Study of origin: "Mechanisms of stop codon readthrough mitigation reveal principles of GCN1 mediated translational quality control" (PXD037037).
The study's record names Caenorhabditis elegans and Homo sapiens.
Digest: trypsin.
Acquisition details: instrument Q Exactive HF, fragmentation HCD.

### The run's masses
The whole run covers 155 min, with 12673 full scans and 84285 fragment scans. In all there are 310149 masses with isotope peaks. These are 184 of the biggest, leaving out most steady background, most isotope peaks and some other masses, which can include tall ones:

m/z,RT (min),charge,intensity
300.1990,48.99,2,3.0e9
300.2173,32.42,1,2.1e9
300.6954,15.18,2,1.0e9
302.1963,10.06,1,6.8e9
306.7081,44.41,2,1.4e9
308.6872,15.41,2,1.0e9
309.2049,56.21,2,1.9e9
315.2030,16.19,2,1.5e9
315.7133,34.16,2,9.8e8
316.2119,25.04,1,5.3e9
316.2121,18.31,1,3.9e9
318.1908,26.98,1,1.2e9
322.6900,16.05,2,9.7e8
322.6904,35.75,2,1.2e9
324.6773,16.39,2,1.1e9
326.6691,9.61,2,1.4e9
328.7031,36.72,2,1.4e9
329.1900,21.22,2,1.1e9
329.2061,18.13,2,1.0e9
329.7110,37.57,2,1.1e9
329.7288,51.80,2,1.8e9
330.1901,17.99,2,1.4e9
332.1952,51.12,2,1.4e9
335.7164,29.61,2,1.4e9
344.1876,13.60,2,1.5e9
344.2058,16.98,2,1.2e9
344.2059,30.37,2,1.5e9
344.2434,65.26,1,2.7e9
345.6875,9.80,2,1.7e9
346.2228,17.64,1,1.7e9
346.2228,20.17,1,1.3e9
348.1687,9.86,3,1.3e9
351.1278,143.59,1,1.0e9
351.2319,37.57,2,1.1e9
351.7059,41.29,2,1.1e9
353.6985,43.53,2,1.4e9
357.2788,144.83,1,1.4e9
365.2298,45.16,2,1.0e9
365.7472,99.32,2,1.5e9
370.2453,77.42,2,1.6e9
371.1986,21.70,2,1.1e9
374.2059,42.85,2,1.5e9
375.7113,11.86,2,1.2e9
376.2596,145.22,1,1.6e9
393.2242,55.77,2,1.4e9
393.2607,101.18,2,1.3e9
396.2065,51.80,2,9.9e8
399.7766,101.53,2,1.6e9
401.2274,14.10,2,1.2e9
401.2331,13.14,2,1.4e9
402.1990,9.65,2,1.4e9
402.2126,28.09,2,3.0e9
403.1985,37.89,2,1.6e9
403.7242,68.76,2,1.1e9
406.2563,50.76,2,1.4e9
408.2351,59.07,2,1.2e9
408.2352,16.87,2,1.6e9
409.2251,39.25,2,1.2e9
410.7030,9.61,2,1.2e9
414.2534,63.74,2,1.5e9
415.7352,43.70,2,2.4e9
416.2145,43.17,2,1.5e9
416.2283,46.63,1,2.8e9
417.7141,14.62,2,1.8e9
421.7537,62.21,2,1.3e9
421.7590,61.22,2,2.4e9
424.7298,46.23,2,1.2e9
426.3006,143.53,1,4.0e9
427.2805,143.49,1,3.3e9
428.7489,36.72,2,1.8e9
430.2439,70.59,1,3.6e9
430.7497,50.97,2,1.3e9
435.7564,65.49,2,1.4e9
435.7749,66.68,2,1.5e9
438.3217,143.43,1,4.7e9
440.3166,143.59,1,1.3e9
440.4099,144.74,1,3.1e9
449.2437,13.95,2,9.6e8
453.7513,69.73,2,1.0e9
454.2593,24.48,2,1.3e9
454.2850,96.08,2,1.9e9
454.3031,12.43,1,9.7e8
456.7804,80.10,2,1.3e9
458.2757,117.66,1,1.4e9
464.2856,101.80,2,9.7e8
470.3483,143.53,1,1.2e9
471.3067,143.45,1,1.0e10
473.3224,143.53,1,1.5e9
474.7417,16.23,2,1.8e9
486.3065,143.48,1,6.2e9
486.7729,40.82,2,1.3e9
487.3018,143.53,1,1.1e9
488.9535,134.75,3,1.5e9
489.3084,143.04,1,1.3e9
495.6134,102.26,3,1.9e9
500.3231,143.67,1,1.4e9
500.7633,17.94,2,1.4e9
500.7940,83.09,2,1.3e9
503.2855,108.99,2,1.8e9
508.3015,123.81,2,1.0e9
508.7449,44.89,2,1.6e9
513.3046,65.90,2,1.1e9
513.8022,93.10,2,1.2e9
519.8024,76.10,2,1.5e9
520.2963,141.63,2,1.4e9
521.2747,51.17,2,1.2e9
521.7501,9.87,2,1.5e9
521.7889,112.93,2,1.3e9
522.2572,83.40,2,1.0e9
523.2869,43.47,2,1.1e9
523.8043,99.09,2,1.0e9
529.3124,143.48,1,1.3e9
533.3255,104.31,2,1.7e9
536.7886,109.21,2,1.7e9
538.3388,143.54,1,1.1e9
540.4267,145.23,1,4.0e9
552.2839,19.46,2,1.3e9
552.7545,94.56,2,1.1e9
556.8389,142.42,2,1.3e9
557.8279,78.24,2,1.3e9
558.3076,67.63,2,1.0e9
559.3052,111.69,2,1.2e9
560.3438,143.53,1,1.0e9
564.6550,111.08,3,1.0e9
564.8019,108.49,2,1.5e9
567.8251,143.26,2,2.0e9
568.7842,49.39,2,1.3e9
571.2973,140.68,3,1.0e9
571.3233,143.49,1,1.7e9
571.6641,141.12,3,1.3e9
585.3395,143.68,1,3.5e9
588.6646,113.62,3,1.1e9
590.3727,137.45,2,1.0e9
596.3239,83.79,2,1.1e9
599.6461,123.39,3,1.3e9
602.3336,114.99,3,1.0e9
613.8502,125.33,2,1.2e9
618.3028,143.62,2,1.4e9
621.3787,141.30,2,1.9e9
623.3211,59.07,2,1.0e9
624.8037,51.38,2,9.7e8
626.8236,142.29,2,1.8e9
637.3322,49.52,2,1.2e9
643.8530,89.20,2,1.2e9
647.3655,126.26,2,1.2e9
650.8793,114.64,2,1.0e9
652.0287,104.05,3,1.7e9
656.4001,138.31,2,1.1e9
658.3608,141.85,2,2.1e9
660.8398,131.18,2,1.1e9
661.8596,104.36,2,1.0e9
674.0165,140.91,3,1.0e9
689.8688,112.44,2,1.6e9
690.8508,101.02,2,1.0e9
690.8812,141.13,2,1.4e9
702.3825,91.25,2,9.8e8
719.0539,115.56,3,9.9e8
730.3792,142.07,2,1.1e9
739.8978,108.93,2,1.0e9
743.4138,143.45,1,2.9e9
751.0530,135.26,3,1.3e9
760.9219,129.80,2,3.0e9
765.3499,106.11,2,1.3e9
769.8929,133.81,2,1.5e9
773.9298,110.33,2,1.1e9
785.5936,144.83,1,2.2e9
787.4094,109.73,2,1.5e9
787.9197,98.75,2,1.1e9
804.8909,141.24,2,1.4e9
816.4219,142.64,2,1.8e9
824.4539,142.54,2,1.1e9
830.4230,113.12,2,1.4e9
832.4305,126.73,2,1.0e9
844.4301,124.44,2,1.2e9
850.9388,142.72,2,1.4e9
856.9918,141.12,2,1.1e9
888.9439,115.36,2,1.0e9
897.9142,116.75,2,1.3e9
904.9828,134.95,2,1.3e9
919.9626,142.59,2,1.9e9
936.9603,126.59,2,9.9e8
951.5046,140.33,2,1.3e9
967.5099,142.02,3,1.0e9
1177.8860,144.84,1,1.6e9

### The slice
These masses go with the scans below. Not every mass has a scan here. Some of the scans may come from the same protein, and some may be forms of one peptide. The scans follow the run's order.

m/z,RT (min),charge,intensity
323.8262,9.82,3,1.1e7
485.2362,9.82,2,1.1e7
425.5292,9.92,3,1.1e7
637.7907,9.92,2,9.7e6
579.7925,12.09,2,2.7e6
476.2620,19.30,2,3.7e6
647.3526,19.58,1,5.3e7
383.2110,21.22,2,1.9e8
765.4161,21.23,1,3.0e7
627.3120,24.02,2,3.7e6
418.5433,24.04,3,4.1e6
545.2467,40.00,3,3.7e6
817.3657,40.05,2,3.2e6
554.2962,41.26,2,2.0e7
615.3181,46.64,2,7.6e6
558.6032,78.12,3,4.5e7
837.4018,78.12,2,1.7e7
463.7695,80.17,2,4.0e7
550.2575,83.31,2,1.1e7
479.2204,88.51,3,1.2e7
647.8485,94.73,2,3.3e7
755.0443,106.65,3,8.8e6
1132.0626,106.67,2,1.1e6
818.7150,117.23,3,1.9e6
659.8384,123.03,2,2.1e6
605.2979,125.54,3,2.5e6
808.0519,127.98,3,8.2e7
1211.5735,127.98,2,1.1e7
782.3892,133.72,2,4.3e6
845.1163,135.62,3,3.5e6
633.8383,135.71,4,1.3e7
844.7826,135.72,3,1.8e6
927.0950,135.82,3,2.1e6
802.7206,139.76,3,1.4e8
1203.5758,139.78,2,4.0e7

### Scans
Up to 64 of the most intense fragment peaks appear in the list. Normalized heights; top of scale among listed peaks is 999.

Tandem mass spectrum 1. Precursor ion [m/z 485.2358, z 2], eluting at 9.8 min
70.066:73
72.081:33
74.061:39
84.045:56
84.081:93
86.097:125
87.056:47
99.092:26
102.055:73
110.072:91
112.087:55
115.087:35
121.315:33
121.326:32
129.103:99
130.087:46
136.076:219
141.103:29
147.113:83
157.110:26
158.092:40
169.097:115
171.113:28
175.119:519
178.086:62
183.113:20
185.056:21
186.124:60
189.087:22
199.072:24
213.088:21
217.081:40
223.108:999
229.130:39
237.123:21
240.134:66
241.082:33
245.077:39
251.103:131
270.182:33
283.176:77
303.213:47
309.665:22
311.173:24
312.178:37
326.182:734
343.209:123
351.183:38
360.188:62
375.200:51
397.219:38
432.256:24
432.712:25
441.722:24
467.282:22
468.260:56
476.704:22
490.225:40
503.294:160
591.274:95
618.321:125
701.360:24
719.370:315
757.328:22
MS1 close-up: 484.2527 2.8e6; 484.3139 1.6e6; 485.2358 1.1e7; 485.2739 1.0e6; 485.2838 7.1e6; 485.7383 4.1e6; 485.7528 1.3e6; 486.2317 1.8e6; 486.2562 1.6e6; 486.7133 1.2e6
Peptide: SYTDAERK
Probability correct: 99%
Protein: Probable elongation factor 1-beta/1-delta 1 (eef-1B.1, P34460)
Matched peaks: 74.06 (imm T) | 84.05 (imm E-H2O) | 84.08 (imm K-NH3) | 102.06 (imm E) | 112.09 (imm R-NH3) | 129.10 (y1-H2O+) | 130.09 (y1-NH3+) | 136.08 (imm Y) | 147.11 (y1+) | 189.09 (int(TD-CO)) | 199.07 (int(TD-H2O)) | 217.08 (int(TD)) | 223.11 (a2+) | 251.10 (b2+) | 303.21 (y2+) | 309.67 (y5++) | 351.18 (y6-H2O++) | 360.19 (y6++) | 432.26 (y3+) | 432.71 (y7-H2O++) | 441.72 (y7++) | 503.29 (y4+) | 618.32 (y5+) | 701.36 (y6-H2O+) | 719.37 (y6+)

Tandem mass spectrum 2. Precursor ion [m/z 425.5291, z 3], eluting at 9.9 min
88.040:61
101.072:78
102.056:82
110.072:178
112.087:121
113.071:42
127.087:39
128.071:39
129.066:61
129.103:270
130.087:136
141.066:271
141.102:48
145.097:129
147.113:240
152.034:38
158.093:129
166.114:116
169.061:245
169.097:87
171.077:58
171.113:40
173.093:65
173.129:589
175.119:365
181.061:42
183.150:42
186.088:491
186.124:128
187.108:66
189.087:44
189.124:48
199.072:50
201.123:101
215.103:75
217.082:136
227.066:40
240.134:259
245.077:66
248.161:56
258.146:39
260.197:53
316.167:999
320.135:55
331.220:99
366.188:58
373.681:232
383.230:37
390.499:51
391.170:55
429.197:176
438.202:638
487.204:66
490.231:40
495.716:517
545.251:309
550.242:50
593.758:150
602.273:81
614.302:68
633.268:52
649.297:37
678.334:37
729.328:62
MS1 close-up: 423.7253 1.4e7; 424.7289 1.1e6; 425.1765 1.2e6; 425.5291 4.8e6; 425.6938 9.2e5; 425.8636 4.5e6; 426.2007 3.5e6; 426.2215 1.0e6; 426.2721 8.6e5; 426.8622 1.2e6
Peptide: ANVDEDGNERR
Probability correct: 99%
Protein: Protein patched homolog 1 (ptc-1, Q09614)
Matched peaks: 88.04 (imm D) | 102.06 (imm E) | 112.09 (imm R-NH3) | 158.09 (a2+) | 166.11 (y2++) | 169.06 (b2-NH3+) | 175.12 (y1+) | 186.09 (b2+) | 187.11 (int(VD-CO)) | 215.10 (int(VD)) | 217.08 (int(DE-CO)) | 227.07 (int(DE-H2O)) | 245.08 (int(DE)) | 316.17 (y5++) | 331.22 (y2+) | 373.68 (y6++) | 429.20 (y7-H2O++) | 438.20 (y7++) | 487.20 (y8-NH3++) | 495.72 (y8++) | 545.25 (y9++) | 593.76 (y10-NH3++) | 602.27 (y10++) | 614.30 (y5-NH3+) | 729.33 (y6-NH3+)

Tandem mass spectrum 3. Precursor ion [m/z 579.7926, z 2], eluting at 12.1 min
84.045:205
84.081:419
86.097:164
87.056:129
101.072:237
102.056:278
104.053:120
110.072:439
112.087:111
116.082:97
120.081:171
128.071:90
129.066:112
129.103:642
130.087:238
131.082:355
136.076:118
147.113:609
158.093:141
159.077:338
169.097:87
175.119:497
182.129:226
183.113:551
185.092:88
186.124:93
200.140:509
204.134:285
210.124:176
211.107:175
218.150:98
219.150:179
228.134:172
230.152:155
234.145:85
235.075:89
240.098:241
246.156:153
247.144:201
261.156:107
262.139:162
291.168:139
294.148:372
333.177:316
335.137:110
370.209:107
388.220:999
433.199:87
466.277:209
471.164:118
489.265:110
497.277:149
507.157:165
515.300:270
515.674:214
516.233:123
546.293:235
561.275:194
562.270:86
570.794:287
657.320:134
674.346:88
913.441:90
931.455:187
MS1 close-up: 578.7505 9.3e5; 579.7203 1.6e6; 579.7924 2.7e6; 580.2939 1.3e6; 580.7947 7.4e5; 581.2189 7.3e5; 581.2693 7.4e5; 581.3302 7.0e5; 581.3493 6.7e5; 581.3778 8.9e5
Peptide: QVEQQGTPSGK
Probability correct: 99%
Protein: Peptidyl-prolyl cis-trans isomerase E (cyn-13, Q9U2S6)
Matched peaks: 84.05 (imm E-H2O) | 84.08 (imm K-NH3) | 101.07 (a1+) | 102.06 (imm E) | 129.10 (y1-H2O+) | 130.09 (y1-NH3+) | 147.11 (y1+) | 186.12 (y2-H2O+) | 200.14 (a2+) | 204.13 (y2+) | 210.12 (b2-H2O+) | 211.11 (b2-NH3+) | 228.13 (b2+) | 291.17 (y3+) | 370.21 (y4-H2O+) | 388.22 (y4+) | 489.27 (y5+) | 546.29 (y6+) | 570.79 (p-H2O++) | 657.32 (y7-NH3+) | 674.35 (y7+) | 913.44 (y9-H2O+) | 931.46 (y9+)

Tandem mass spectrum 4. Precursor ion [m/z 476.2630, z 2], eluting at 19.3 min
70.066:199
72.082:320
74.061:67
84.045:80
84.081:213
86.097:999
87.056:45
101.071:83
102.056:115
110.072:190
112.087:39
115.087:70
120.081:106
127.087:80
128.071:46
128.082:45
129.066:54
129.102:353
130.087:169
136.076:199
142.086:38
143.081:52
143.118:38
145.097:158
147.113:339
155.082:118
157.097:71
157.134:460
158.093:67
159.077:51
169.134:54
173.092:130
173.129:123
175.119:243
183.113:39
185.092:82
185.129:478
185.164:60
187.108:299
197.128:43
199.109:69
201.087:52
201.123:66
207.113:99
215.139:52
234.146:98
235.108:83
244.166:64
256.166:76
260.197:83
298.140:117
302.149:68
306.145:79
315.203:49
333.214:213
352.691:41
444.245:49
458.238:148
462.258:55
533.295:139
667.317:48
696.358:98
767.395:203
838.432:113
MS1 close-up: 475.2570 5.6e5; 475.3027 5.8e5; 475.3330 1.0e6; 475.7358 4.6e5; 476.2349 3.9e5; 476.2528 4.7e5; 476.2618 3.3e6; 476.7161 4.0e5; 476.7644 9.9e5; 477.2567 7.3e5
Peptide: LAAYAEK[Carboxymethyl]K
Probability correct: 75%
Other possibilities: something unlisted (25%)
Protein: Probable elongation factor 1-beta/1-delta 1 (eef-1B.1, P34460), if the peptide is right
Matched peaks: 84.05 (imm E-H2O) | 84.08 (imm K-NH3) | 86.10 (imm L/I) | 102.06 (imm E) | 115.09 (int(AA-CO)) | 129.10 (y1-H2O+) | 130.09 (y1-NH3+) | 136.08 (imm Y) | 143.08 (int(AA)) | 147.11 (y1+) | 157.13 (a2+) | 173.09 (int(AE-CO)) | 185.13 (b2+) | 201.09 (int(AE)) | 207.11 (int(AY-CO)) | 235.11 (int(AY)) | 256.17 (b3+) | 306.15 (int(AAY)) | 315.20 (y2-H2O+) | 333.21 (y2+) | 444.25 (y3-H2O+) | 462.26 (y3+) | 533.30 (y4+) | 696.36 (y5+) | 767.40 (y6+) | 838.43 (y7+)

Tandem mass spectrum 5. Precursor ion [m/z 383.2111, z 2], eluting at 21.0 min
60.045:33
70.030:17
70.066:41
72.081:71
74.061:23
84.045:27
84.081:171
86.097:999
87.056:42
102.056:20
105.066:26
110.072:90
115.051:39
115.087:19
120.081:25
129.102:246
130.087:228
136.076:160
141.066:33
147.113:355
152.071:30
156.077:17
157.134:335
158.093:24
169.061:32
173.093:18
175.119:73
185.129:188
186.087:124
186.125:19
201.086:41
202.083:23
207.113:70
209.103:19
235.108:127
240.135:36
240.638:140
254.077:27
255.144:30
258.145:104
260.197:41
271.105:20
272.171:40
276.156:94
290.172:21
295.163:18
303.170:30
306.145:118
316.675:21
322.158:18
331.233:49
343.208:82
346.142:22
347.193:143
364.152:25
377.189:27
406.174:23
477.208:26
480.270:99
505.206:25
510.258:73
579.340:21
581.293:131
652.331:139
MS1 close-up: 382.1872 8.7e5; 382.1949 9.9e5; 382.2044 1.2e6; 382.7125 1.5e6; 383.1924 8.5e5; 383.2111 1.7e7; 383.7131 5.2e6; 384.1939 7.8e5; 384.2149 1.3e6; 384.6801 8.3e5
Peptide: LAAYAEK
Probability correct: 99%
Protein: Probable elongation factor 1-beta/1-delta 1 (eef-1B.1, P34460)
Matched peaks: 84.05 (imm E-H2O) | 84.08 (imm K-NH3) | 86.10 (imm L/I) | 102.06 (imm E) | 129.10 (y1-H2O+) | 130.09 (y1-NH3+) | 136.08 (imm Y) | 147.11 (y1+) | 157.13 (a2+) | 173.09 (int(AE-CO)) | 185.13 (b2+) | 201.09 (int(AE)) | 207.11 (int(AY-CO)) | 235.11 (int(AY)) | 258.15 (y2-H2O+) | 276.16 (y2+) | 306.15 (int(AAY)) | 346.14 (int(YAE-H2O)) | 347.19 (y3+) | 364.15 (int(YAE)) | 510.26 (y4+) | 581.29 (y5+) | 652.33 (y6+)

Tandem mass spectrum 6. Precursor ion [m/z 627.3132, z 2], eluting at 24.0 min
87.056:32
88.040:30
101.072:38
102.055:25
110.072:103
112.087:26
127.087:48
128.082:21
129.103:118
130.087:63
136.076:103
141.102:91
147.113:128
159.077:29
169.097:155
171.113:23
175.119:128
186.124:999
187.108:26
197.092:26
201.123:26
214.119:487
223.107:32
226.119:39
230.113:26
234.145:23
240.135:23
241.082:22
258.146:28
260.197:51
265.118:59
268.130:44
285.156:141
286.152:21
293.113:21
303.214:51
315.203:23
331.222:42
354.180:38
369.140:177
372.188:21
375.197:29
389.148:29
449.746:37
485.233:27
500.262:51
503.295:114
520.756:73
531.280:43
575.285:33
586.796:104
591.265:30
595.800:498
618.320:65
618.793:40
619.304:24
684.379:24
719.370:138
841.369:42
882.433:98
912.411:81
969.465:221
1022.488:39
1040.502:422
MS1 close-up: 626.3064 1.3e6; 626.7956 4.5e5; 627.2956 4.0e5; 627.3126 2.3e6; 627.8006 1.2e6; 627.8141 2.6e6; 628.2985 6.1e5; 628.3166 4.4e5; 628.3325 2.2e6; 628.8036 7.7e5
Compared with scan 1, the neutral mass is about 284.15 Da heavier. The peaks in common include that scan's y1+, y2+, y4+, y5+ and y6+.
Peptide: NVASYTDAERK
Probability correct: 99%
Protein: Probable elongation factor 1-beta/1-delta 1 (eef-1B.1, P34460)
Matched peaks: 87.06 (a1+) | 88.04 (imm D) | 102.06 (imm E) | 112.09 (imm R-NH3) | 129.10 (y1-H2O+) | 130.09 (y1-NH3+) | 136.08 (imm Y) | 147.11 (y1+) | 159.08 (int(AS)) | 171.11 (int(VA)) | 186.12 (a2+) | 197.09 (b2-NH3+) | 214.12 (b2+) | 240.14 (int(VAS-H2O)) | 258.15 (int(VAS)) | 265.12 (int(YT)) | 268.13 (b3-NH3+) | 285.16 (b3+) | 286.15 (int(ER)) | 303.21 (y2+) | 354.18 (b4-H2O+) | 372.19 (b4+) | 485.23 (y8++) | 503.30 (y4+) | 520.76 (y9++) | 618.32 (y5+) | 618.79 (p-NH3++) | 719.37 (y6+) | 882.43 (y7+) | 969.47 (y8+) | 1022.49 (y9-H2O+) | 1040.50 (y9+)

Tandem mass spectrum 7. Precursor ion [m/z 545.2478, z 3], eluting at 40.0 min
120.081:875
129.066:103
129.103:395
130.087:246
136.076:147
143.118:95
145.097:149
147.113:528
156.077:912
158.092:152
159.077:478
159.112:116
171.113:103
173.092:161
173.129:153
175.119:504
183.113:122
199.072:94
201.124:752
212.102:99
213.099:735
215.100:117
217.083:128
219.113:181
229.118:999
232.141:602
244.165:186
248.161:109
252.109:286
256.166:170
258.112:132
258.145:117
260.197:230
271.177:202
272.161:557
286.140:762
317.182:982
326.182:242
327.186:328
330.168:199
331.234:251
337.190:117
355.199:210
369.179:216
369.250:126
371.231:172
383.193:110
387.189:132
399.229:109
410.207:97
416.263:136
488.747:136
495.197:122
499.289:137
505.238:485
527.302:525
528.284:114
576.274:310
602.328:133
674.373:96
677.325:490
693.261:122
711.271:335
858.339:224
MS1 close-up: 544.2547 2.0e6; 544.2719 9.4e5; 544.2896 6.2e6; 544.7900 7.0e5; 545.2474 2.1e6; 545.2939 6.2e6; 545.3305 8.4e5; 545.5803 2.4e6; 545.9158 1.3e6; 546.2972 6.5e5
Peptide: NHNESEFVTAGTDGR
Probability correct: 99%
Protein: U3 small nucleolar RNA-associated protein 13 C-terminal domain-containing protein (CELE_Y53C12B.1, O18215)
Matched peaks: 120.08 (imm F) | 158.09 (y1-NH3+) | 175.12 (y1+) | 232.14 (y2+) | 252.11 (b2+) | 272.16 (int(VTA)) | 495.20 (b4+) | 505.24 (y5+) | 576.27 (y6+) | 677.33 (y7+) | 693.26 (b6-H2O+) | 711.27 (b6+) | 858.34 (b7+)

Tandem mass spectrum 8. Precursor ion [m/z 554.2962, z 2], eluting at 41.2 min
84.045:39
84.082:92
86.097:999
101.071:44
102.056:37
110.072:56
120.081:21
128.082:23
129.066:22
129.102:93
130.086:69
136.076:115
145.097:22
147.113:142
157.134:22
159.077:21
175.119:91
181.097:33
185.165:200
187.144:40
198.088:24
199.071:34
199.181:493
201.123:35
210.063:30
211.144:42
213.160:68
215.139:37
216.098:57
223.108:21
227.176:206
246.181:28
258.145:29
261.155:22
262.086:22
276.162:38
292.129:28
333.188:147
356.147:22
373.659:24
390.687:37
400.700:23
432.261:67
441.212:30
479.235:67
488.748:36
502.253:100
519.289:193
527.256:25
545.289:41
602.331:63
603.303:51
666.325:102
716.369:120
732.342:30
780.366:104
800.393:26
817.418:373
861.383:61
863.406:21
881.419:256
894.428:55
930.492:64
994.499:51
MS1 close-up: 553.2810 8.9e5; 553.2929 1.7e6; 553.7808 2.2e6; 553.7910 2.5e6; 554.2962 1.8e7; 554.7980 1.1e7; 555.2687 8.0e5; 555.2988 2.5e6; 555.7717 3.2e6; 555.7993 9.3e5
Peptide: ILTNM[Oxidation]SVGTR
Probability correct: 99%
Protein: Very-long-chain 3-oxooacyl-coA reductase let-767 (let-767, Q09517)
Matched peaks: 86.10 (imm L/I) | 159.08 (int(GT)) | 175.12 (y1+) | 187.14 (int(LT-CO)) | 198.09 (int(TN-H2O)) | 199.18 (a2+) | 215.14 (int(LT)) | 216.10 (int(TN)) | 227.18 (b2+) | 258.15 (int(VGT)) | 262.09 (int(NM[Oxidation])) | 333.19 (y3+) | 390.69 (y7++) | 432.26 (y4+) | 441.21 (y8++) | 488.75 (y9-H2O++) | 519.29 (y5+) | 545.29 (p-H2O++) | 666.33 (y6+) | 716.37 (y7-CH4SO+) | 780.37 (y7+) | 817.42 (y8-CH4SO+) | 863.41 (y8-H2O+) | 881.42 (y8+) | 994.50 (y9+)

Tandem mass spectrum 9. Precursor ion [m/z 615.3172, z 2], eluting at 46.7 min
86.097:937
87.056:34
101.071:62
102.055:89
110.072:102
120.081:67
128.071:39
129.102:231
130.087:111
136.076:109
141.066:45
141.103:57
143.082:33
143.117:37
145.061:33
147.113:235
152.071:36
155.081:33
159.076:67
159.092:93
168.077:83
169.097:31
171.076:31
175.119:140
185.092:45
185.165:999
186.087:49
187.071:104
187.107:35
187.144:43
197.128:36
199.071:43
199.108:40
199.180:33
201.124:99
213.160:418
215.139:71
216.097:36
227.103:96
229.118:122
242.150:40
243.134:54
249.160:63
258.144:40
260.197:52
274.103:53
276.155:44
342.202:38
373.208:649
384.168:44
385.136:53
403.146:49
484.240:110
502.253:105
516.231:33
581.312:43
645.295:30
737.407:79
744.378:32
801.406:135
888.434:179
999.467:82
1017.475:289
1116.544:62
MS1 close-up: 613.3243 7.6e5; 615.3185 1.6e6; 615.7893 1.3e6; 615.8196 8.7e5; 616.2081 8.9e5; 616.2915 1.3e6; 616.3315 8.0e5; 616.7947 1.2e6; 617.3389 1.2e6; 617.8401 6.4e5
Peptide: IVESGEIEPEK
Probability correct: 99%
Protein: Peptidyl-prolyl cis-trans isomerase E (cyn-13, Q9U2S6)
Matched peaks: 86.10 (imm L/I) | 102.06 (imm E) | 129.10 (y1-H2O+) | 130.09 (y1-NH3+) | 145.06 (int(SG)) | 147.11 (y1+) | 159.08 (int(GE-CO)) | 185.17 (a2+) | 187.07 (int(GE)) | 199.11 (int(EP-CO)) | 201.12 (int(VE-CO)) | 213.16 (b2+) | 215.14 (int(EI-CO)) | 227.10 (int(EP)) | 229.12 (int(VE)) | 243.13 (int(EI)) | 258.14 (y2-H2O+) | 274.10 (int(ESG)) | 276.16 (y2+) | 342.20 (b3+) | 373.21 (y3+) | 403.15 (int(ESGE)) | 484.24 (y4-H2O+) | 502.25 (y4+) | 744.38 (y6+) | 801.41 (y7+) | 888.43 (y8+) | 999.47 (y9-H2O+) | 1017.48 (y9+) | 1116.54 (y10+)

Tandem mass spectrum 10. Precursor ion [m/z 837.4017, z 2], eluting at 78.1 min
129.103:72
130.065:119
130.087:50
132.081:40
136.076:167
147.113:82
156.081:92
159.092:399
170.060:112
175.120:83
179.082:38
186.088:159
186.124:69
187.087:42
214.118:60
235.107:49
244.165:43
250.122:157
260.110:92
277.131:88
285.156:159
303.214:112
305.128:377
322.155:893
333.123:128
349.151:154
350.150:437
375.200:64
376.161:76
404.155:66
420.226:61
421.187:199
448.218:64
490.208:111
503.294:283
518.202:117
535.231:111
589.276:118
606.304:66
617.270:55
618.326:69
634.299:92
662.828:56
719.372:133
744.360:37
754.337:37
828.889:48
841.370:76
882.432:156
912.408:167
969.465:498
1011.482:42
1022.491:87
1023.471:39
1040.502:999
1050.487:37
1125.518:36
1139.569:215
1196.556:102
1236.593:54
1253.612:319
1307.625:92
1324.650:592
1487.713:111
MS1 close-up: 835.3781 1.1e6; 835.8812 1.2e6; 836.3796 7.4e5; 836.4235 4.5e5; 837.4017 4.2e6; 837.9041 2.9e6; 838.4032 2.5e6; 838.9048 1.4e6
Relative to scan 6, this peptide measures about 420.18 Da heavier. Shared peaks include scan 6's y1+, y2+, y4+, y5+, y6+, y7+, y8+ and y9+. Moved by the same mass: that scan's b2+ to 634.30 (b5+ here).
Peptide: WYANVASYTDAERK
Probability correct: 99%
Protein: Probable elongation factor 1-beta/1-delta 1 (eef-1B.1, P34460)
Matched peaks: 129.10 (y1-H2O+) | 130.09 (y1-NH3+) | 136.08 (imm Y) | 147.11 (y1+) | 159.09 (imm W) | 186.09 (int(AN)) | 186.12 (int(NV-CO)) | 214.12 (int(NV)) | 235.11 (int(YA)) | 285.16 (int(ANV)) | 303.21 (y2+) | 322.16 (a2+) | 349.15 (int(YAN)) | 350.15 (b2+) | 421.19 (b3+) | 448.22 (int(YANV)) | 503.29 (y4+) | 518.20 (b4-NH3+) | 535.23 (b4+) | 606.30 (a5+) | 617.27 (b5-NH3+) | 618.33 (y5+) | 634.30 (b5+) | 662.83 (y12++) | 719.37 (y6+) | 744.36 (y13++) | 828.89 (p-NH3++) | 882.43 (y7+) | 969.47 (y8+) | 1022.49 (y9-H2O+) | 1023.47 (y9-NH3+) | 1040.50 (y9+) | 1139.57 (y10+) | 1236.59 (y11-NH3+) | 1253.61 (y11+) | 1307.63 (y12-NH3+) | 1324.65 (y12+) | 1487.71 (y13+)

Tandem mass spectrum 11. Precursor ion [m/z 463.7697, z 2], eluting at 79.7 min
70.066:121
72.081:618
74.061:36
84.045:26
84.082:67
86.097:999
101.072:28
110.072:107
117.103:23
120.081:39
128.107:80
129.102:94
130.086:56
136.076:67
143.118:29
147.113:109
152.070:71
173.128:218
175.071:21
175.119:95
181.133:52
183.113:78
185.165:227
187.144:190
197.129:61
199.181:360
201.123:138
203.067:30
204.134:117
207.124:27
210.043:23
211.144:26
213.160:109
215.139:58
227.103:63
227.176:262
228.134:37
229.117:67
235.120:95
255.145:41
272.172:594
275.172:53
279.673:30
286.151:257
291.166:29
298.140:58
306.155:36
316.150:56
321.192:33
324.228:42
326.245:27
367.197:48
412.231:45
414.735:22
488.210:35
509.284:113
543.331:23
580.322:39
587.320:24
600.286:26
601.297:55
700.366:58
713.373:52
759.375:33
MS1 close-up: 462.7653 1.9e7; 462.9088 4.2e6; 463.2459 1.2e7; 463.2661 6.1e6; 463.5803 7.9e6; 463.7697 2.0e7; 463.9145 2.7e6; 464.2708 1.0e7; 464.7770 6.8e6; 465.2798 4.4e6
Peptide: unassigned

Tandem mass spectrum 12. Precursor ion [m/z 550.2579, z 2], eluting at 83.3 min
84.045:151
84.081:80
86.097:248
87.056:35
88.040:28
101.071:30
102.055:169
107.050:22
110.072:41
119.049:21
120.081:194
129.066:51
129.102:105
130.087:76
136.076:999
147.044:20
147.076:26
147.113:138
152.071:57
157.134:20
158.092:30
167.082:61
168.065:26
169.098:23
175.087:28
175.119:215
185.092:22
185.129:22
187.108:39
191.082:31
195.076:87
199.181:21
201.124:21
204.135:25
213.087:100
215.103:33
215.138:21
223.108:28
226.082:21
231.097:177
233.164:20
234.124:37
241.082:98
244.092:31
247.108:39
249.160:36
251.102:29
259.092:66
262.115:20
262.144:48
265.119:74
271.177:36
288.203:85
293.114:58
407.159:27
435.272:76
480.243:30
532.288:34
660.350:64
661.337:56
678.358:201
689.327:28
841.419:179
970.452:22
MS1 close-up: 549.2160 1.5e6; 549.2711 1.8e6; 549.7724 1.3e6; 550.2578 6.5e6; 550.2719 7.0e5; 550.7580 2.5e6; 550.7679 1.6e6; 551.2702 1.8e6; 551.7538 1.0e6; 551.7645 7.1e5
Peptide: EEYENFLR
Probability correct: 95%
Protein: Protein PET100 homolog, mitochondrial (CELE_Y53F4B.14, Q9NAA4)
Matched peaks: 84.05 (imm E-H2O) | 86.10 (imm L/I) | 87.06 (imm N) | 102.06 (a1+) | 120.08 (imm F) | 136.08 (imm Y) | 158.09 (y1-NH3+) | 175.12 (y1+) | 226.08 (int(EN-H2O)) | 231.10 (a2+) | 241.08 (b2-H2O+) | 244.09 (int(EN)) | 259.09 (b2+) | 265.12 (int(EY-CO)) | 271.18 (y2-NH3+) | 288.20 (y2+) | 293.11 (int(EY)) | 435.27 (y3+) | 532.29 (y4-NH3+) | 660.35 (y5-H2O+) | 661.34 (y5-NH3+) | 678.36 (y5+) | 841.42 (y6+)

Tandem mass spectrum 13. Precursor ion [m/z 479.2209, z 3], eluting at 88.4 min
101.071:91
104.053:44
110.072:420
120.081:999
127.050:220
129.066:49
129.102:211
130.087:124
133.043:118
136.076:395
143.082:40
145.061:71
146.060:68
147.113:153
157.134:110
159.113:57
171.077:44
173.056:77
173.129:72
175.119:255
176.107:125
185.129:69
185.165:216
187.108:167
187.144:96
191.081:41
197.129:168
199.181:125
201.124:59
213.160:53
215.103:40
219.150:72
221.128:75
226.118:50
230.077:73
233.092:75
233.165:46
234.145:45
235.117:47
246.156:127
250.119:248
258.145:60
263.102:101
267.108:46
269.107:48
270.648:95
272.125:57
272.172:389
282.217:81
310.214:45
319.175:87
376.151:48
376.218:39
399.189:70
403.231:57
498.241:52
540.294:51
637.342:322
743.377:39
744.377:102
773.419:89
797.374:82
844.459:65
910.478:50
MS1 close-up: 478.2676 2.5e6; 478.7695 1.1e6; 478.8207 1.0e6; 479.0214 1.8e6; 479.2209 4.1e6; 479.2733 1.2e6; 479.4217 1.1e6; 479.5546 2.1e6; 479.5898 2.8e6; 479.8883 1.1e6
Peptide: NYFDVC[Carbamidomethyl]PHIDR
Probability correct: 99%
Protein: Protein patched homolog 1 (ptc-1, Q09614)
Matched peaks: 110.07 (imm H) | 120.08 (imm F) | 133.04 (imm C(cam)) | 136.08 (imm Y) | 175.12 (y1+) | 250.12 (a2+) | 270.65 (y4++) | 319.18 (y5++) | 399.19 (y6++) | 403.23 (y3+) | 540.29 (y4+) | 637.34 (y5+) | 797.37 (y6+)

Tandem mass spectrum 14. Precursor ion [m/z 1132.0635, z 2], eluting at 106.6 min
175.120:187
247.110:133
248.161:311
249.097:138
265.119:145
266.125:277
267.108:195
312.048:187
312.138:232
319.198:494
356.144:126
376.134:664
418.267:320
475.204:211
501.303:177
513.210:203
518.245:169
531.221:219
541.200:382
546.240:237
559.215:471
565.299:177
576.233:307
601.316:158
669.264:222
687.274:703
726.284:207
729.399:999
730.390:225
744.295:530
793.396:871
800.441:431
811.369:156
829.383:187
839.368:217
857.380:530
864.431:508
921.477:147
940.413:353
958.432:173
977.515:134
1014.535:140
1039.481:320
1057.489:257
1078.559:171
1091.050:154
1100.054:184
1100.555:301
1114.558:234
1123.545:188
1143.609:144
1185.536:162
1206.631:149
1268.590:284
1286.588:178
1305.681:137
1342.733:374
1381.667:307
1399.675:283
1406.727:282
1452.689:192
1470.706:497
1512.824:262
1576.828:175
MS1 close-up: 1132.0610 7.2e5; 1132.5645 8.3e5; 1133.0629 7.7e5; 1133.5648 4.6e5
Peptide: EYEHQGITVQTIAPMM[Oxidation]VATK
Probability correct: 90%
Other possibilities: EYEHQGITVQTIAPM[Oxidation]MVATK (5%)
Protein: Very-long-chain 3-oxooacyl-coA reductase let-767 (let-767, Q09517)
Matched peaks under the best match: 247.11 (int(M[Oxidation]V)) | 248.16 (y2+) | 249.10 (int(EH-H2O)) | 265.12 (a2+) | 266.13 (int(HQ)) | 267.11 (int(EH)) | 319.20 (y3+) | 376.13 (int(PMM[Oxidation])) | 418.27 (y4+) | 475.20 (int(PMM[Oxidation]V)) | 501.30 (y5-CH4SO+) | 531.22 (a4+) | 541.20 (b4-H2O+) | 546.24 (int(PMM[Oxidation]VA)) | 559.22 (b4+) | 565.30 (y5+) | 669.26 (b5-H2O+) | 687.27 (b5+) | 726.28 (b6-H2O+) | 729.40 (y7-CH4SO+) | 744.30 (b6+) | 793.40 (y7+) | 829.38 (a7+) | 839.37 (b7-H2O+) | 857.38 (b7+) | 864.43 (y8+) | 921.48 (y17++) | 940.41 (b8-H2O+) | 958.43 (b8+) | 977.52 (y9+) | 1039.48 (b9-H2O+) | 1057.49 (b9+) | 1078.56 (y10+) | 1100.05 (p-CH4SO++) | 1100.56 (p-CH4SO++ isotope) | 1123.55 (p-NH3++) | 1185.54 (b10+) | 1206.63 (y11+) | 1268.59 (b11-H2O+) | 1286.59 (b11+) | 1305.68 (y12+) | 1342.73 (y13-CH4SO+) | 1381.67 (b12-H2O+) | 1399.68 (b12+) | 1406.73 (y13+) | 1452.69 (b13-H2O+) | 1470.71 (b13+) | 1576.83 (y15+)

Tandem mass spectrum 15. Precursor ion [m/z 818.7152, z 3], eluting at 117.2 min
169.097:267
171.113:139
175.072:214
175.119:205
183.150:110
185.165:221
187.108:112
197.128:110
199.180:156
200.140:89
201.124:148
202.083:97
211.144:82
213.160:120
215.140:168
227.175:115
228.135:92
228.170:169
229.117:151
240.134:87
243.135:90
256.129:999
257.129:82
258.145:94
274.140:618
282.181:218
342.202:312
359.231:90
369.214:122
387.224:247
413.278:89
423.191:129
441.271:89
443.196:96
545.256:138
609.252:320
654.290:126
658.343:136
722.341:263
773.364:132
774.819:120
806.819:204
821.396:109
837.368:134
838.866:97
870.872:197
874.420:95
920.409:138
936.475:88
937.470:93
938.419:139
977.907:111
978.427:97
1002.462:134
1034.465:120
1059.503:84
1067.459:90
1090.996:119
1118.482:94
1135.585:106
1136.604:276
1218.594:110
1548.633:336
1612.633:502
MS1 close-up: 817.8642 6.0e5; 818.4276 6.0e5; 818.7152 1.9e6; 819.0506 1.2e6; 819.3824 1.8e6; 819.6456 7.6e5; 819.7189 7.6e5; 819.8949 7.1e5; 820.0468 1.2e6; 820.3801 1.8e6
Peptide: SSVILDVKPW[Dioxidation]DDETDLGEM[Oxidation]EK
Probability correct: 85%
Other possibilities: something unlisted (15%)
Protein: Probable elongation factor 1-beta/1-delta 1 (eef-1B.1, P34460) (or a close relative)
Matched peaks: 169.10 (int(SV-H2O)) | 171.11 (int(LG)) | 175.07 (b2+) | 185.17 (int(VI-CO)) | 187.11 (int(SV)) | 199.18 (int(IL-CO)) | 201.12 (int(LD-CO)) | 213.16 (int(VI)) | 227.18 (int(IL)) | 228.17 (int(VK)) | 229.12 (int(LD)) | 256.13 (b3-H2O+) | 258.15 (y2-H2O+) | 274.14 (b3+) | 342.20 (int(ILD)) | 359.23 (a4+) | 369.21 (b4-H2O+) | 387.22 (b4+) | 413.28 (int(SVIL)) | 423.19 (y3+) | 441.27 (int(VILD)) | 545.26 (y5-CH4SO+) | 609.25 (y5+) | 658.34 (y6-CH4SO+) | 722.34 (y6+) | 773.36 (y7-CH4SO+) | 774.82 (y13-CH4SO++) | 806.82 (y13++) | 837.37 (y7+) | 838.87 (y14-CH4SO++) | 870.87 (y14++) | 874.42 (y8-CH4SO+) | 920.41 (y15++) | 938.42 (y8+) | 977.91 (y16++) | 1002.46 (y17-CH4SO++) | 1034.47 (y17++) | 1067.46 (y9+) | 1091.00 (y18++) | 1118.48 (y10-CH4SO+) | 1548.63 (y13-CH4SO+) | 1612.63 (y13+)

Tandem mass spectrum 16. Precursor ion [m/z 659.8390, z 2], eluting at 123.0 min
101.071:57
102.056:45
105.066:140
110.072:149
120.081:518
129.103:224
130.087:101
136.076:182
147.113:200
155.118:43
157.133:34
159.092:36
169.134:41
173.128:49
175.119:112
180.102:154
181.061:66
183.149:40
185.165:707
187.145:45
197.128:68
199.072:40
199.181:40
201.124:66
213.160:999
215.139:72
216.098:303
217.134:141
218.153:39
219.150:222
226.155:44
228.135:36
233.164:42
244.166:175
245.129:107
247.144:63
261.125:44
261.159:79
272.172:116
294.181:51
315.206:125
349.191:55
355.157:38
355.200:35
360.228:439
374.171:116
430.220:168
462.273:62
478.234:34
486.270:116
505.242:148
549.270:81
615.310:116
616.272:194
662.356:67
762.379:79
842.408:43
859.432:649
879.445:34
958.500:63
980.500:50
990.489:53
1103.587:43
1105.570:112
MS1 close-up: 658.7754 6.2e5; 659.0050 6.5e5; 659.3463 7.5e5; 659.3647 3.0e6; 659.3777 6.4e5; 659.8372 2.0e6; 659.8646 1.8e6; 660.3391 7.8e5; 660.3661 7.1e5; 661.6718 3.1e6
Peptide: SQLNDVIAEMAK
Probability correct: 99%
Protein: Structural maintenance of chromosomes protein 3 (smc-3, B2FDA8)
Matched peaks: 101.07 (imm Q) | 102.06 (imm E) | 129.10 (y1-H2O+) | 130.09 (y1-NH3+) | 147.11 (y1+) | 199.07 (b2-NH3+) | 201.12 (y2-NH3+) | 216.10 (b2+) | 218.15 (y2+) | 349.19 (y3+) | 430.22 (y8-NH3++) | 478.23 (y4+) | 549.27 (y5+) | 662.36 (y6+) | 859.43 (y8-NH3+) | 990.49 (y9+) | 1103.59 (y10+)

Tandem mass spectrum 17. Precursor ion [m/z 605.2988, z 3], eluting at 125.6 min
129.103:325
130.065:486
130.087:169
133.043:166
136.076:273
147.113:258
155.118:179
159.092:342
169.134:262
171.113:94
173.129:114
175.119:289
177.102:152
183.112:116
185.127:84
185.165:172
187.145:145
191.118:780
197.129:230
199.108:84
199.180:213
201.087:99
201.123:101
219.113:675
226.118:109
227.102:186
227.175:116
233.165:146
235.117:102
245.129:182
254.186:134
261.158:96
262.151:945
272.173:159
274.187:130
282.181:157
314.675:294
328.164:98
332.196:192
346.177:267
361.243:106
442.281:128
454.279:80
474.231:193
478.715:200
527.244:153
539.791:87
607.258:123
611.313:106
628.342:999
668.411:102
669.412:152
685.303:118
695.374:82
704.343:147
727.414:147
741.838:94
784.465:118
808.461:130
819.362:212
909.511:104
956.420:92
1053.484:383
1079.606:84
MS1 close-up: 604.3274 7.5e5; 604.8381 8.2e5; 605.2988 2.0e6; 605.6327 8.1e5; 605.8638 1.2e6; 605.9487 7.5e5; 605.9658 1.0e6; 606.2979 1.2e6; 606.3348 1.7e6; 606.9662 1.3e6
Peptide: AFLLGVC[Carbamidomethyl]PHDMVPDSR
Probability correct: 99%
Protein: LUC7-related splicing factor homolog (luc-7L, Q09217)
Matched peaks: 133.04 (imm C(cam)) | 175.12 (y1+) | 191.12 (a2+) | 219.11 (b2+) | 245.13 (y2-NH3+) | 262.15 (y2+) | 332.20 (b3+) | 474.23 (y4+) | 478.72 (y8++) | 527.24 (y9++) | 607.26 (y10++) | 685.30 (y12++) | 704.34 (y6+) | 741.84 (y13++) | 819.36 (y7+) | 956.42 (y8+) | 1053.48 (y9+)

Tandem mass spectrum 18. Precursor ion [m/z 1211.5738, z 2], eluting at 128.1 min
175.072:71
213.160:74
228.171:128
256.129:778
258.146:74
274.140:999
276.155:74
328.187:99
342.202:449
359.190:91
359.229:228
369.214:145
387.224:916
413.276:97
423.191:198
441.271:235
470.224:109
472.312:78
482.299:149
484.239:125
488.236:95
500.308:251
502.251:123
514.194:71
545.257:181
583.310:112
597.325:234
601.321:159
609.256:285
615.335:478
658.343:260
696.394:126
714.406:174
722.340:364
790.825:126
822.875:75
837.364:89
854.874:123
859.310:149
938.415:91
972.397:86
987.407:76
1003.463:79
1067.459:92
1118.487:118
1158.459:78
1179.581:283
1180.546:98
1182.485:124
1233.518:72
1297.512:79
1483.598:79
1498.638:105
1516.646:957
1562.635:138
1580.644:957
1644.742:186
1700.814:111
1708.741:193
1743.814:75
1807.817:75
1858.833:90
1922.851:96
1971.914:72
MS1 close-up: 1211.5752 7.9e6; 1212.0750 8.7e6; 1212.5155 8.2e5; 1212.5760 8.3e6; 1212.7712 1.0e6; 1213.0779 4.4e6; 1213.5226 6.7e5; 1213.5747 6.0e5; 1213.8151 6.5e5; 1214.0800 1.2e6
Relative to scan 15, this peptide measures about 31.99 Da lighter. The peaks in common include scan 15's b3+, b4+, y3+, y5+, y6+, y7+, y8+ and y9+. Moved by the same mass, divided by the ion's charge: that scan's y13+ to 1580.64, y13++ to 790.83, y14++ to 854.87.
Peptide: SSVILDVKPWDDETDLGEM[Oxidation]EK
Probability correct: 99%
Protein: Probable elongation factor 1-beta/1-delta 1 (eef-1B.1, P34460) (or a close relative)
Matched peaks: 175.07 (b2+) | 213.16 (int(VI)) | 228.17 (int(VK)) | 256.13 (b3-H2O+) | 258.15 (y2-H2O+) | 274.14 (b3+) | 276.16 (y2+) | 328.19 (int(LDV)) | 342.20 (int(ILD)) | 359.19 (y3-CH4SO+) | 359.23 (a4+) | 369.21 (b4-H2O+) | 387.22 (b4+) | 413.28 (int(SVIL)) | 423.19 (y3+) | 441.27 (int(VILD)) | 472.31 (a5+) | 482.30 (b5-H2O+) | 488.24 (y4-CH4SO+) | 500.31 (b5+) | 514.19 (int(PWDD)) | 545.26 (y5-CH4SO+) | 597.33 (b6-H2O+) | 609.26 (y5+) | 615.34 (b6+) | 658.34 (y6-CH4SO+) | 696.39 (b7-H2O+) | 714.41 (b7+) | 722.34 (y6+) | 790.83 (y13++) | 822.88 (y14-CH4SO++) | 837.36 (y7+) | 854.87 (y14++) | 938.42 (y8+) | 1003.46 (y9-CH4SO+) | 1067.46 (y9+) | 1118.49 (y10-CH4SO+) | 1182.49 (y10+) | 1233.52 (y11-CH4SO+) | 1297.51 (y11+) | 1483.60 (y12+) | 1516.65 (y13-CH4SO+) | 1562.64 (y13-H2O+) | 1580.64 (y13+) | 1644.74 (y14-CH4SO+) | 1700.81 (b15+) | 1708.74 (y14+) | 1743.81 (y15-CH4SO+) | 1807.82 (y15+) | 1858.83 (y16-CH4SO+) | 1922.85 (y16+) | 1971.91 (y17-CH4SO+)

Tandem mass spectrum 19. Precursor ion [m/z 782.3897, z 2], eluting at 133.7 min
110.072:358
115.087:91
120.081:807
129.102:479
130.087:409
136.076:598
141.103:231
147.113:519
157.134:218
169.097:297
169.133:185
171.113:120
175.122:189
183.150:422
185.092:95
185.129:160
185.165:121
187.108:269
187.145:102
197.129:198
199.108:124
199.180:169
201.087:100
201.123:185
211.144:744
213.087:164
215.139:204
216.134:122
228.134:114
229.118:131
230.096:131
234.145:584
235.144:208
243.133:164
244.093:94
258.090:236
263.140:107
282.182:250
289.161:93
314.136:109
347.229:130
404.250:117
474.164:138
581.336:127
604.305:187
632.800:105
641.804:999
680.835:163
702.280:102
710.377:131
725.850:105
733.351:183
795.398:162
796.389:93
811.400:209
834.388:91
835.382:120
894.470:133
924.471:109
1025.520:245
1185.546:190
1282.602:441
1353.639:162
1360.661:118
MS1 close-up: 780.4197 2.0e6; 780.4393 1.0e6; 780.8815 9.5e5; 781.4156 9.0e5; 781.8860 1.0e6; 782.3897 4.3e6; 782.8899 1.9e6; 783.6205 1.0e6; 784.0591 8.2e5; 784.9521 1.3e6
Peptide: LPAPC[Carbamidomethyl]TDVESFLSK
Probability correct: 99%
Protein: Integrator complex subunit 1 R4 domain-containing protein (CELE_F32H2.10, Q95QH1)
Matched peaks: 120.08 (imm F) | 129.10 (y1-H2O+) | 130.09 (y1-NH3+) | 141.10 (int(PA-CO)) | 147.11 (y1+) | 169.10 (int(PA)) | 183.15 (a2+) | 201.12 (int(LS)) | 211.14 (b2+) | 216.13 (y2-H2O+) | 229.12 (int(VE)) | 230.10 (int(PC[Carbamidomethyl]-CO)) | 234.15 (y2+) | 258.09 (int(PC[Carbamidomethyl])) | 282.18 (b3+) | 347.23 (y3+) | 474.16 (int(PC[Carbamidomethyl]TD)) | 581.34 (y5+) | 632.80 (y11-H2O++) | 641.80 (y11++) | 702.28 (int(PC[Carbamidomethyl]TDVE)) | 710.38 (y6+) | 725.85 (y13++) | 924.47 (y8+) | 1025.52 (y9+) | 1185.55 (y10+) | 1282.60 (y11+) | 1353.64 (y12+)

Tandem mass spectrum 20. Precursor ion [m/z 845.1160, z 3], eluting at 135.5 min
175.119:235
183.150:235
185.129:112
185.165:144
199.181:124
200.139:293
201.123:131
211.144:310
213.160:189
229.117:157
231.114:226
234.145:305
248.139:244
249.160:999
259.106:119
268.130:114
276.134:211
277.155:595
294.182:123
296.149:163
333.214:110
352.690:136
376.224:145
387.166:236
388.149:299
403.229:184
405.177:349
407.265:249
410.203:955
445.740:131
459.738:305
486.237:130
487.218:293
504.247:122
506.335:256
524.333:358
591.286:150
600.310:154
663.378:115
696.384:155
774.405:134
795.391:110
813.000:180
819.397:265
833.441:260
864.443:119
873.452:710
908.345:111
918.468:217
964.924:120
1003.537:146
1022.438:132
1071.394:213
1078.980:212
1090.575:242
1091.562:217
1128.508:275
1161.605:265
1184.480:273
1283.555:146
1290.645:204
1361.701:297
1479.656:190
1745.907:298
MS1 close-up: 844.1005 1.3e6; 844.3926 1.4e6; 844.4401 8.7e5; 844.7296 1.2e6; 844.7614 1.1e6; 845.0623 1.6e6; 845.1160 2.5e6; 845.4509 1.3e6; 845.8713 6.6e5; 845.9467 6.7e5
Peptide: QFEVIAVPTSVAEASGIHGDHLVR with an M+1 precursor
Probability correct: 99%
Protein: Mitochondrial Ribosomal Protein, Large (mrpl-39, Q4W5T0)
Matched peaks: 175.12 (y1+) | 248.14 (a2+) | 259.11 (b2-NH3+) | 276.13 (b2+) | 387.17 (b3-H2O+) | 388.15 (b3-NH3+) | 405.18 (b3+) | 486.24 (b4-H2O+) | 487.22 (b4-NH3+) | 504.25 (b4+) | 524.33 (y4+) | 600.31 (b5-NH3+) | 696.38 (y6+) | 774.41 (y15++) | 833.44 (y7+) | 864.44 (y17-H2O++) | 873.45 (y17++) | 1003.54 (y9+) | 1090.58 (y10+) | 1161.61 (y11+) | 1290.65 (y12+) | 1361.70 (y13+) | 1745.91 (y17+)

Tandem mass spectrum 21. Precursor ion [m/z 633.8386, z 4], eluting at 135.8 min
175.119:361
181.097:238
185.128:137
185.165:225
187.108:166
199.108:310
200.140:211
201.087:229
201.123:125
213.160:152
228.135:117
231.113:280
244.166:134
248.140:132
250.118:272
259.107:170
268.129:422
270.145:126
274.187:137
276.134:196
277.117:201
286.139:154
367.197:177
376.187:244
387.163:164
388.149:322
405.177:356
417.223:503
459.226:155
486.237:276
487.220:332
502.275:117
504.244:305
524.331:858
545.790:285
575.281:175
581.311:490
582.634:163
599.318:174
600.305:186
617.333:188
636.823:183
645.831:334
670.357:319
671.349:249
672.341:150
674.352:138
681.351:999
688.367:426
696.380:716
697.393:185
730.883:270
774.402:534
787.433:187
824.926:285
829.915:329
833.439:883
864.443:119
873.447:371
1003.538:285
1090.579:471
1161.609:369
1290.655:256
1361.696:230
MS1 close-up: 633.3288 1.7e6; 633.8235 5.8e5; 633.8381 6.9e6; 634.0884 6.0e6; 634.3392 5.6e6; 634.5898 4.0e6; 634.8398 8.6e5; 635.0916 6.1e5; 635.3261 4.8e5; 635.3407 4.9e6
Peptide: QFEVIAVPTSVAEASGIHGDHLVR
Probability correct: 99%
Protein: Mitochondrial Ribosomal Protein, Large (mrpl-39, Q4W5T0)
Matched peaks: 175.12 (y1+) | 181.10 (int(PT-H2O)) | 185.13 (int(IA)) | 185.17 (int(VI-CO)) | 187.11 (int(SV)) | 199.11 (int(PT)) | 201.09 (int(AE)) | 213.16 (int(VI)) | 248.14 (a2+) | 259.11 (b2-NH3+) | 268.13 (int(PTS-H2O)) | 274.19 (y2+) | 276.13 (b2+) | 277.12 (int(FE)) | 286.14 (int(PTS)) | 376.19 (int(FEV)) | 387.16 (b3-H2O+) | 388.15 (b3-NH3+) | 405.18 (b3+) | 417.22 (y7++) | 486.24 (b4-H2O+) | 487.22 (b4-NH3+) | 502.28 (y9++) | 504.24 (b4+) | 524.33 (y4+) | 545.79 (y10++) | 581.31 (y11++) | 582.63 (y17+++) | 599.32 (b5-H2O+) | 600.31 (b5-NH3+) | 617.33 (b5+) | 636.82 (y12-H2O++) | 645.83 (y12++) | 670.36 (b6-H2O+) | 672.34 (y13-H2O++) | 681.35 (y13++) | 688.37 (b6+) | 696.38 (y6+) | 730.88 (y14++) | 774.40 (y15++) | 787.43 (b7+) | 824.93 (y16++) | 833.44 (y7+) | 864.44 (y17-H2O++) | 873.45 (y17++) | 1003.54 (y9+) | 1090.58 (y10+) | 1161.61 (y11+) | 1290.66 (y12+) | 1361.70 (y13+)

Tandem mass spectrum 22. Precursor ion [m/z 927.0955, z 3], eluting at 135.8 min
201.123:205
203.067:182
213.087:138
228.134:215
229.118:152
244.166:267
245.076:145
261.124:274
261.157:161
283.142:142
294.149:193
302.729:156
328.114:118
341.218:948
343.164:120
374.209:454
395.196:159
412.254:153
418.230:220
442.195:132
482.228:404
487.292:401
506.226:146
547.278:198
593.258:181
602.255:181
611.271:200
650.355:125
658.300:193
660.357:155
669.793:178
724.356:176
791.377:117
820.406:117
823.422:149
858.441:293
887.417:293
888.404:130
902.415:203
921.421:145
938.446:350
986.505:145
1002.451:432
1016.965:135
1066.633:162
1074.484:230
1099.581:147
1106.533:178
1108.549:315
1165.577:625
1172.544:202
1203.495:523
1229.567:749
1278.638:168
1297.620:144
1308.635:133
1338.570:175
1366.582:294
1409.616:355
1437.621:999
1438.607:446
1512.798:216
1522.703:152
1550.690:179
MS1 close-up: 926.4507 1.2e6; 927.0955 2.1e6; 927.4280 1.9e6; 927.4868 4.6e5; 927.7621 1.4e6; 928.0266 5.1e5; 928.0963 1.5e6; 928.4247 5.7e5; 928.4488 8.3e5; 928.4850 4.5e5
Peptide: SDEDTVVRGDEYAIGGIDYLESTM[Oxidation]K
Probability correct: 99%
Protein: DUF5683 domain-containing protein (CELE_R144.11, Q95QB7)
Matched peaks: 203.07 (b2+) | 228.13 (int(IGG)) | 294.15 (y2+) | 341.22 (int(IGGI)) | 343.16 (int(GGID)) | 395.20 (y3+) | 418.23 (y4-CH4SO+) | 482.23 (y4+) | 593.26 (y5-H2O+) | 602.26 (b11++) | 611.27 (y5+) | 660.36 (y6-CH4SO+) | 724.36 (y6+) | 823.42 (y7-CH4SO+) | 887.42 (y7+) | 902.42 (b8+) | 921.42 (p-NH3+++) | 938.45 (y8-CH4SO+) | 1002.45 (y8+) | 1074.48 (b10+) | 1108.55 (y10-CH4SO+) | 1165.58 (y11-CH4SO+) | 1172.54 (y10+) | 1203.50 (b11+) | 1229.57 (y11+) | 1366.58 (b12+) | 1409.62 (a13+) | 1437.62 (b13+) | 1522.70 (a14+) | 1550.69 (b14+)

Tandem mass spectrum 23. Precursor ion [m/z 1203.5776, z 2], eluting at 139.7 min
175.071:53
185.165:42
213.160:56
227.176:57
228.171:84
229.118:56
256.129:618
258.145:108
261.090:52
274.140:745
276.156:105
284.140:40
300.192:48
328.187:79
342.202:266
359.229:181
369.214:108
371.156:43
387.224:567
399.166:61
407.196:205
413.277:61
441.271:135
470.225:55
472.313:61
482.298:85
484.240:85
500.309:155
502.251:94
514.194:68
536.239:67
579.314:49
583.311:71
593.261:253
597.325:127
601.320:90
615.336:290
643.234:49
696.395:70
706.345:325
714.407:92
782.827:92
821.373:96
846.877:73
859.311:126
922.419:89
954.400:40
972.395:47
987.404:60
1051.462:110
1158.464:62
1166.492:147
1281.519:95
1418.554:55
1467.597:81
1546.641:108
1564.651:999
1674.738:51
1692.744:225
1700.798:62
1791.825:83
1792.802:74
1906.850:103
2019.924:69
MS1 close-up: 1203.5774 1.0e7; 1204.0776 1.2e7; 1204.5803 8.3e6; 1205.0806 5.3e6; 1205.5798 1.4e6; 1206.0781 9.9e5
Relative to scan 18, this peptide measures about 15.99 Da lighter. The peaks in common include scan 18's b2+, b3+, b4+, b5+, b6+, b7+, b15+ and y2+. Shifted by that mass: that scan's y3+ to 407.20, y5+ to 593.26, y6+ to 706.35, y7+ to 821.37, y8+ to 922.42.
Peptide: SSVILDVKPWDDETDLGEMEK
Probability correct: 99%
Protein: Probable elongation factor 1-beta/1-delta 1 (eef-1B.1, P34460) (or a close relative)
Matched peaks: 175.07 (b2+) | 185.17 (int(VI-CO)) | 213.16 (int(VI)) | 227.18 (int(IL)) | 228.17 (int(VK)) | 229.12 (int(LD)) | 256.13 (b3-H2O+) | 258.15 (y2-H2O+) | 261.09 (int(EM)) | 274.14 (b3+) | 276.16 (y2+) | 284.14 (int(PW)) | 300.19 (int(SVI)) | 328.19 (int(LDV)) | 342.20 (int(ILD)) | 359.23 (a4+) | 369.21 (b4-H2O+) | 387.22 (b4+) | 399.17 (int(PWD)) | 407.20 (y3+) | 413.28 (int(SVIL)) | 441.27 (int(VILD)) | 472.31 (a5+) | 482.30 (b5-H2O+) | 500.31 (b5+) | 514.19 (int(PWDD)) | 536.24 (y4+) | 593.26 (y5+) | 597.33 (b6-H2O+) | 615.34 (b6+) | 643.23 (int(PWDDE)) | 696.40 (b7-H2O+) | 706.35 (y6+) | 714.41 (b7+) | 782.83 (y13++) | 821.37 (y7+) | 846.88 (y14++) | 922.42 (y8+) | 1051.46 (y9+) | 1166.49 (y10+) | 1281.52 (y11+) | 1467.60 (y12+) | 1546.64 (y13-H2O+) | 1564.65 (y13+) | 1674.74 (y14-H2O+) | 1692.74 (y14+) | 1700.80 (b15+) | 1791.83 (y15+) | 1906.85 (y16+) | 2019.92 (y17+)

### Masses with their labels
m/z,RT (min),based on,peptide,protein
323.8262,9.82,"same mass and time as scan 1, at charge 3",SYTDAERK,eef-1B.1
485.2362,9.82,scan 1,SYTDAERK,eef-1B.1
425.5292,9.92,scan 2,ANVDEDGNERR,ptc-1
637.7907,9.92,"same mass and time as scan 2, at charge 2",ANVDEDGNERR,ptc-1
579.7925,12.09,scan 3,QVEQQGTPSGK,cyn-13
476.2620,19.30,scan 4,LAAYAEK[Carboxymethyl]K (uncertain),"eef-1B.1, if the peptide is right"
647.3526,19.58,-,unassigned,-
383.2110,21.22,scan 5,LAAYAEK,eef-1B.1
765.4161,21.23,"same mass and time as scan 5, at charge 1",LAAYAEK,eef-1B.1
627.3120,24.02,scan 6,NVASYTDAERK,eef-1B.1
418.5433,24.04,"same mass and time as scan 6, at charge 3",NVASYTDAERK,eef-1B.1
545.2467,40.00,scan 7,NHNESEFVTAGTDGR,U3 small nucleolar RNA-associated protein 13 C-terminal domain-containing protein (O18215)
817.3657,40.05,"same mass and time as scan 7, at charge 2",NHNESEFVTAGTDGR,U3 small nucleolar RNA-associated protein 13 C-terminal domain-containing protein (O18215)
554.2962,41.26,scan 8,ILTNM[Oxidation]SVGTR,let-767
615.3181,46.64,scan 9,IVESGEIEPEK,cyn-13
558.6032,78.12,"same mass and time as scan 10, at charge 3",WYANVASYTDAERK,eef-1B.1
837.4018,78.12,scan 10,WYANVASYTDAERK,eef-1B.1
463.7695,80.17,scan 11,unassigned,-
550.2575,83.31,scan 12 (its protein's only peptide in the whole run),EEYENFLR,"Protein PET100 homolog, mitochondrial (Q9NAA4) (rests on one peptide)"
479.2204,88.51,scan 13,NYFDVC[Carbamidomethyl]PHIDR,ptc-1
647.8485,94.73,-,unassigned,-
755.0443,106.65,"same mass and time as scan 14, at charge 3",EYEHQGITVQTIAPMM[Oxidation]VATK (site uncertain),let-767
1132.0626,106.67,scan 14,EYEHQGITVQTIAPMM[Oxidation]VATK (site uncertain),let-767
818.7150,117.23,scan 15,SSVILDVKPW[Dioxidation]DDETDLGEM[Oxidation]EK,eef-1B.1 (or a close relative)
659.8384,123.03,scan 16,SQLNDVIAEMAK,smc-3
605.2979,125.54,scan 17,AFLLGVC[Carbamidomethyl]PHDMVPDSR,luc-7L
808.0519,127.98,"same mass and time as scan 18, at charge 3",SSVILDVKPWDDETDLGEM[Oxidation]EK,eef-1B.1 (or a close relative)
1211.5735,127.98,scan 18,SSVILDVKPWDDETDLGEM[Oxidation]EK,eef-1B.1 (or a close relative)
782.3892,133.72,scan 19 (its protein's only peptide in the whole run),LPAPC[Carbamidomethyl]TDVESFLSK,Integrator complex subunit 1 R4 domain-containing protein (Q95QH1) (rests on one peptide)
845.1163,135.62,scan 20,QFEVIAVPTSVAEASGIHGDHLVR with an M+1 precursor,mrpl-39
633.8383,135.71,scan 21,QFEVIAVPTSVAEASGIHGDHLVR,mrpl-39
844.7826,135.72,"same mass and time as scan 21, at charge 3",QFEVIAVPTSVAEASGIHGDHLVR,mrpl-39
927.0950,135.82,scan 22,SDEDTVVRGDEYAIGGIDYLESTM[Oxidation]K,DUF5683 domain-containing protein (Q95QB7)
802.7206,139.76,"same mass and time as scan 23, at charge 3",SSVILDVKPWDDETDLGEMEK,eef-1B.1 (or a close relative)
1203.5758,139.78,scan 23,SSVILDVKPWDDETDLGEMEK,eef-1B.1 (or a close relative)

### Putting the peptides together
- Scans 1, 5, 6, 10, 15, 18 and 23: 5 peptides of Probable elongation factor 1-beta/1-delta 1 (eef-1B.1, P34460). These scans cover residues 55-68, 110-116 and 127-147 of its 213 residues. 1 of the peptides could also come from a close relative. Scan 4 may belong here too.
- Scans 2 and 13: 2 peptides of Protein patched homolog 1 (ptc-1, Q09614). These scans cover residues 380-390 and 623-633 of its 1408 residues.
- Scans 3 and 9: 2 peptides of Peptidyl-prolyl cis-trans isomerase E (cyn-13, Q9U2S6). These scans cover residues 276-286 and 293-303 of its 331 residues.
- Scans 8 and 14: 2 peptides of Very-long-chain 3-oxooacyl-coA reductase let-767 (let-767, Q09517). These scans cover residues 219-238 and 293-302 of its 316 residues.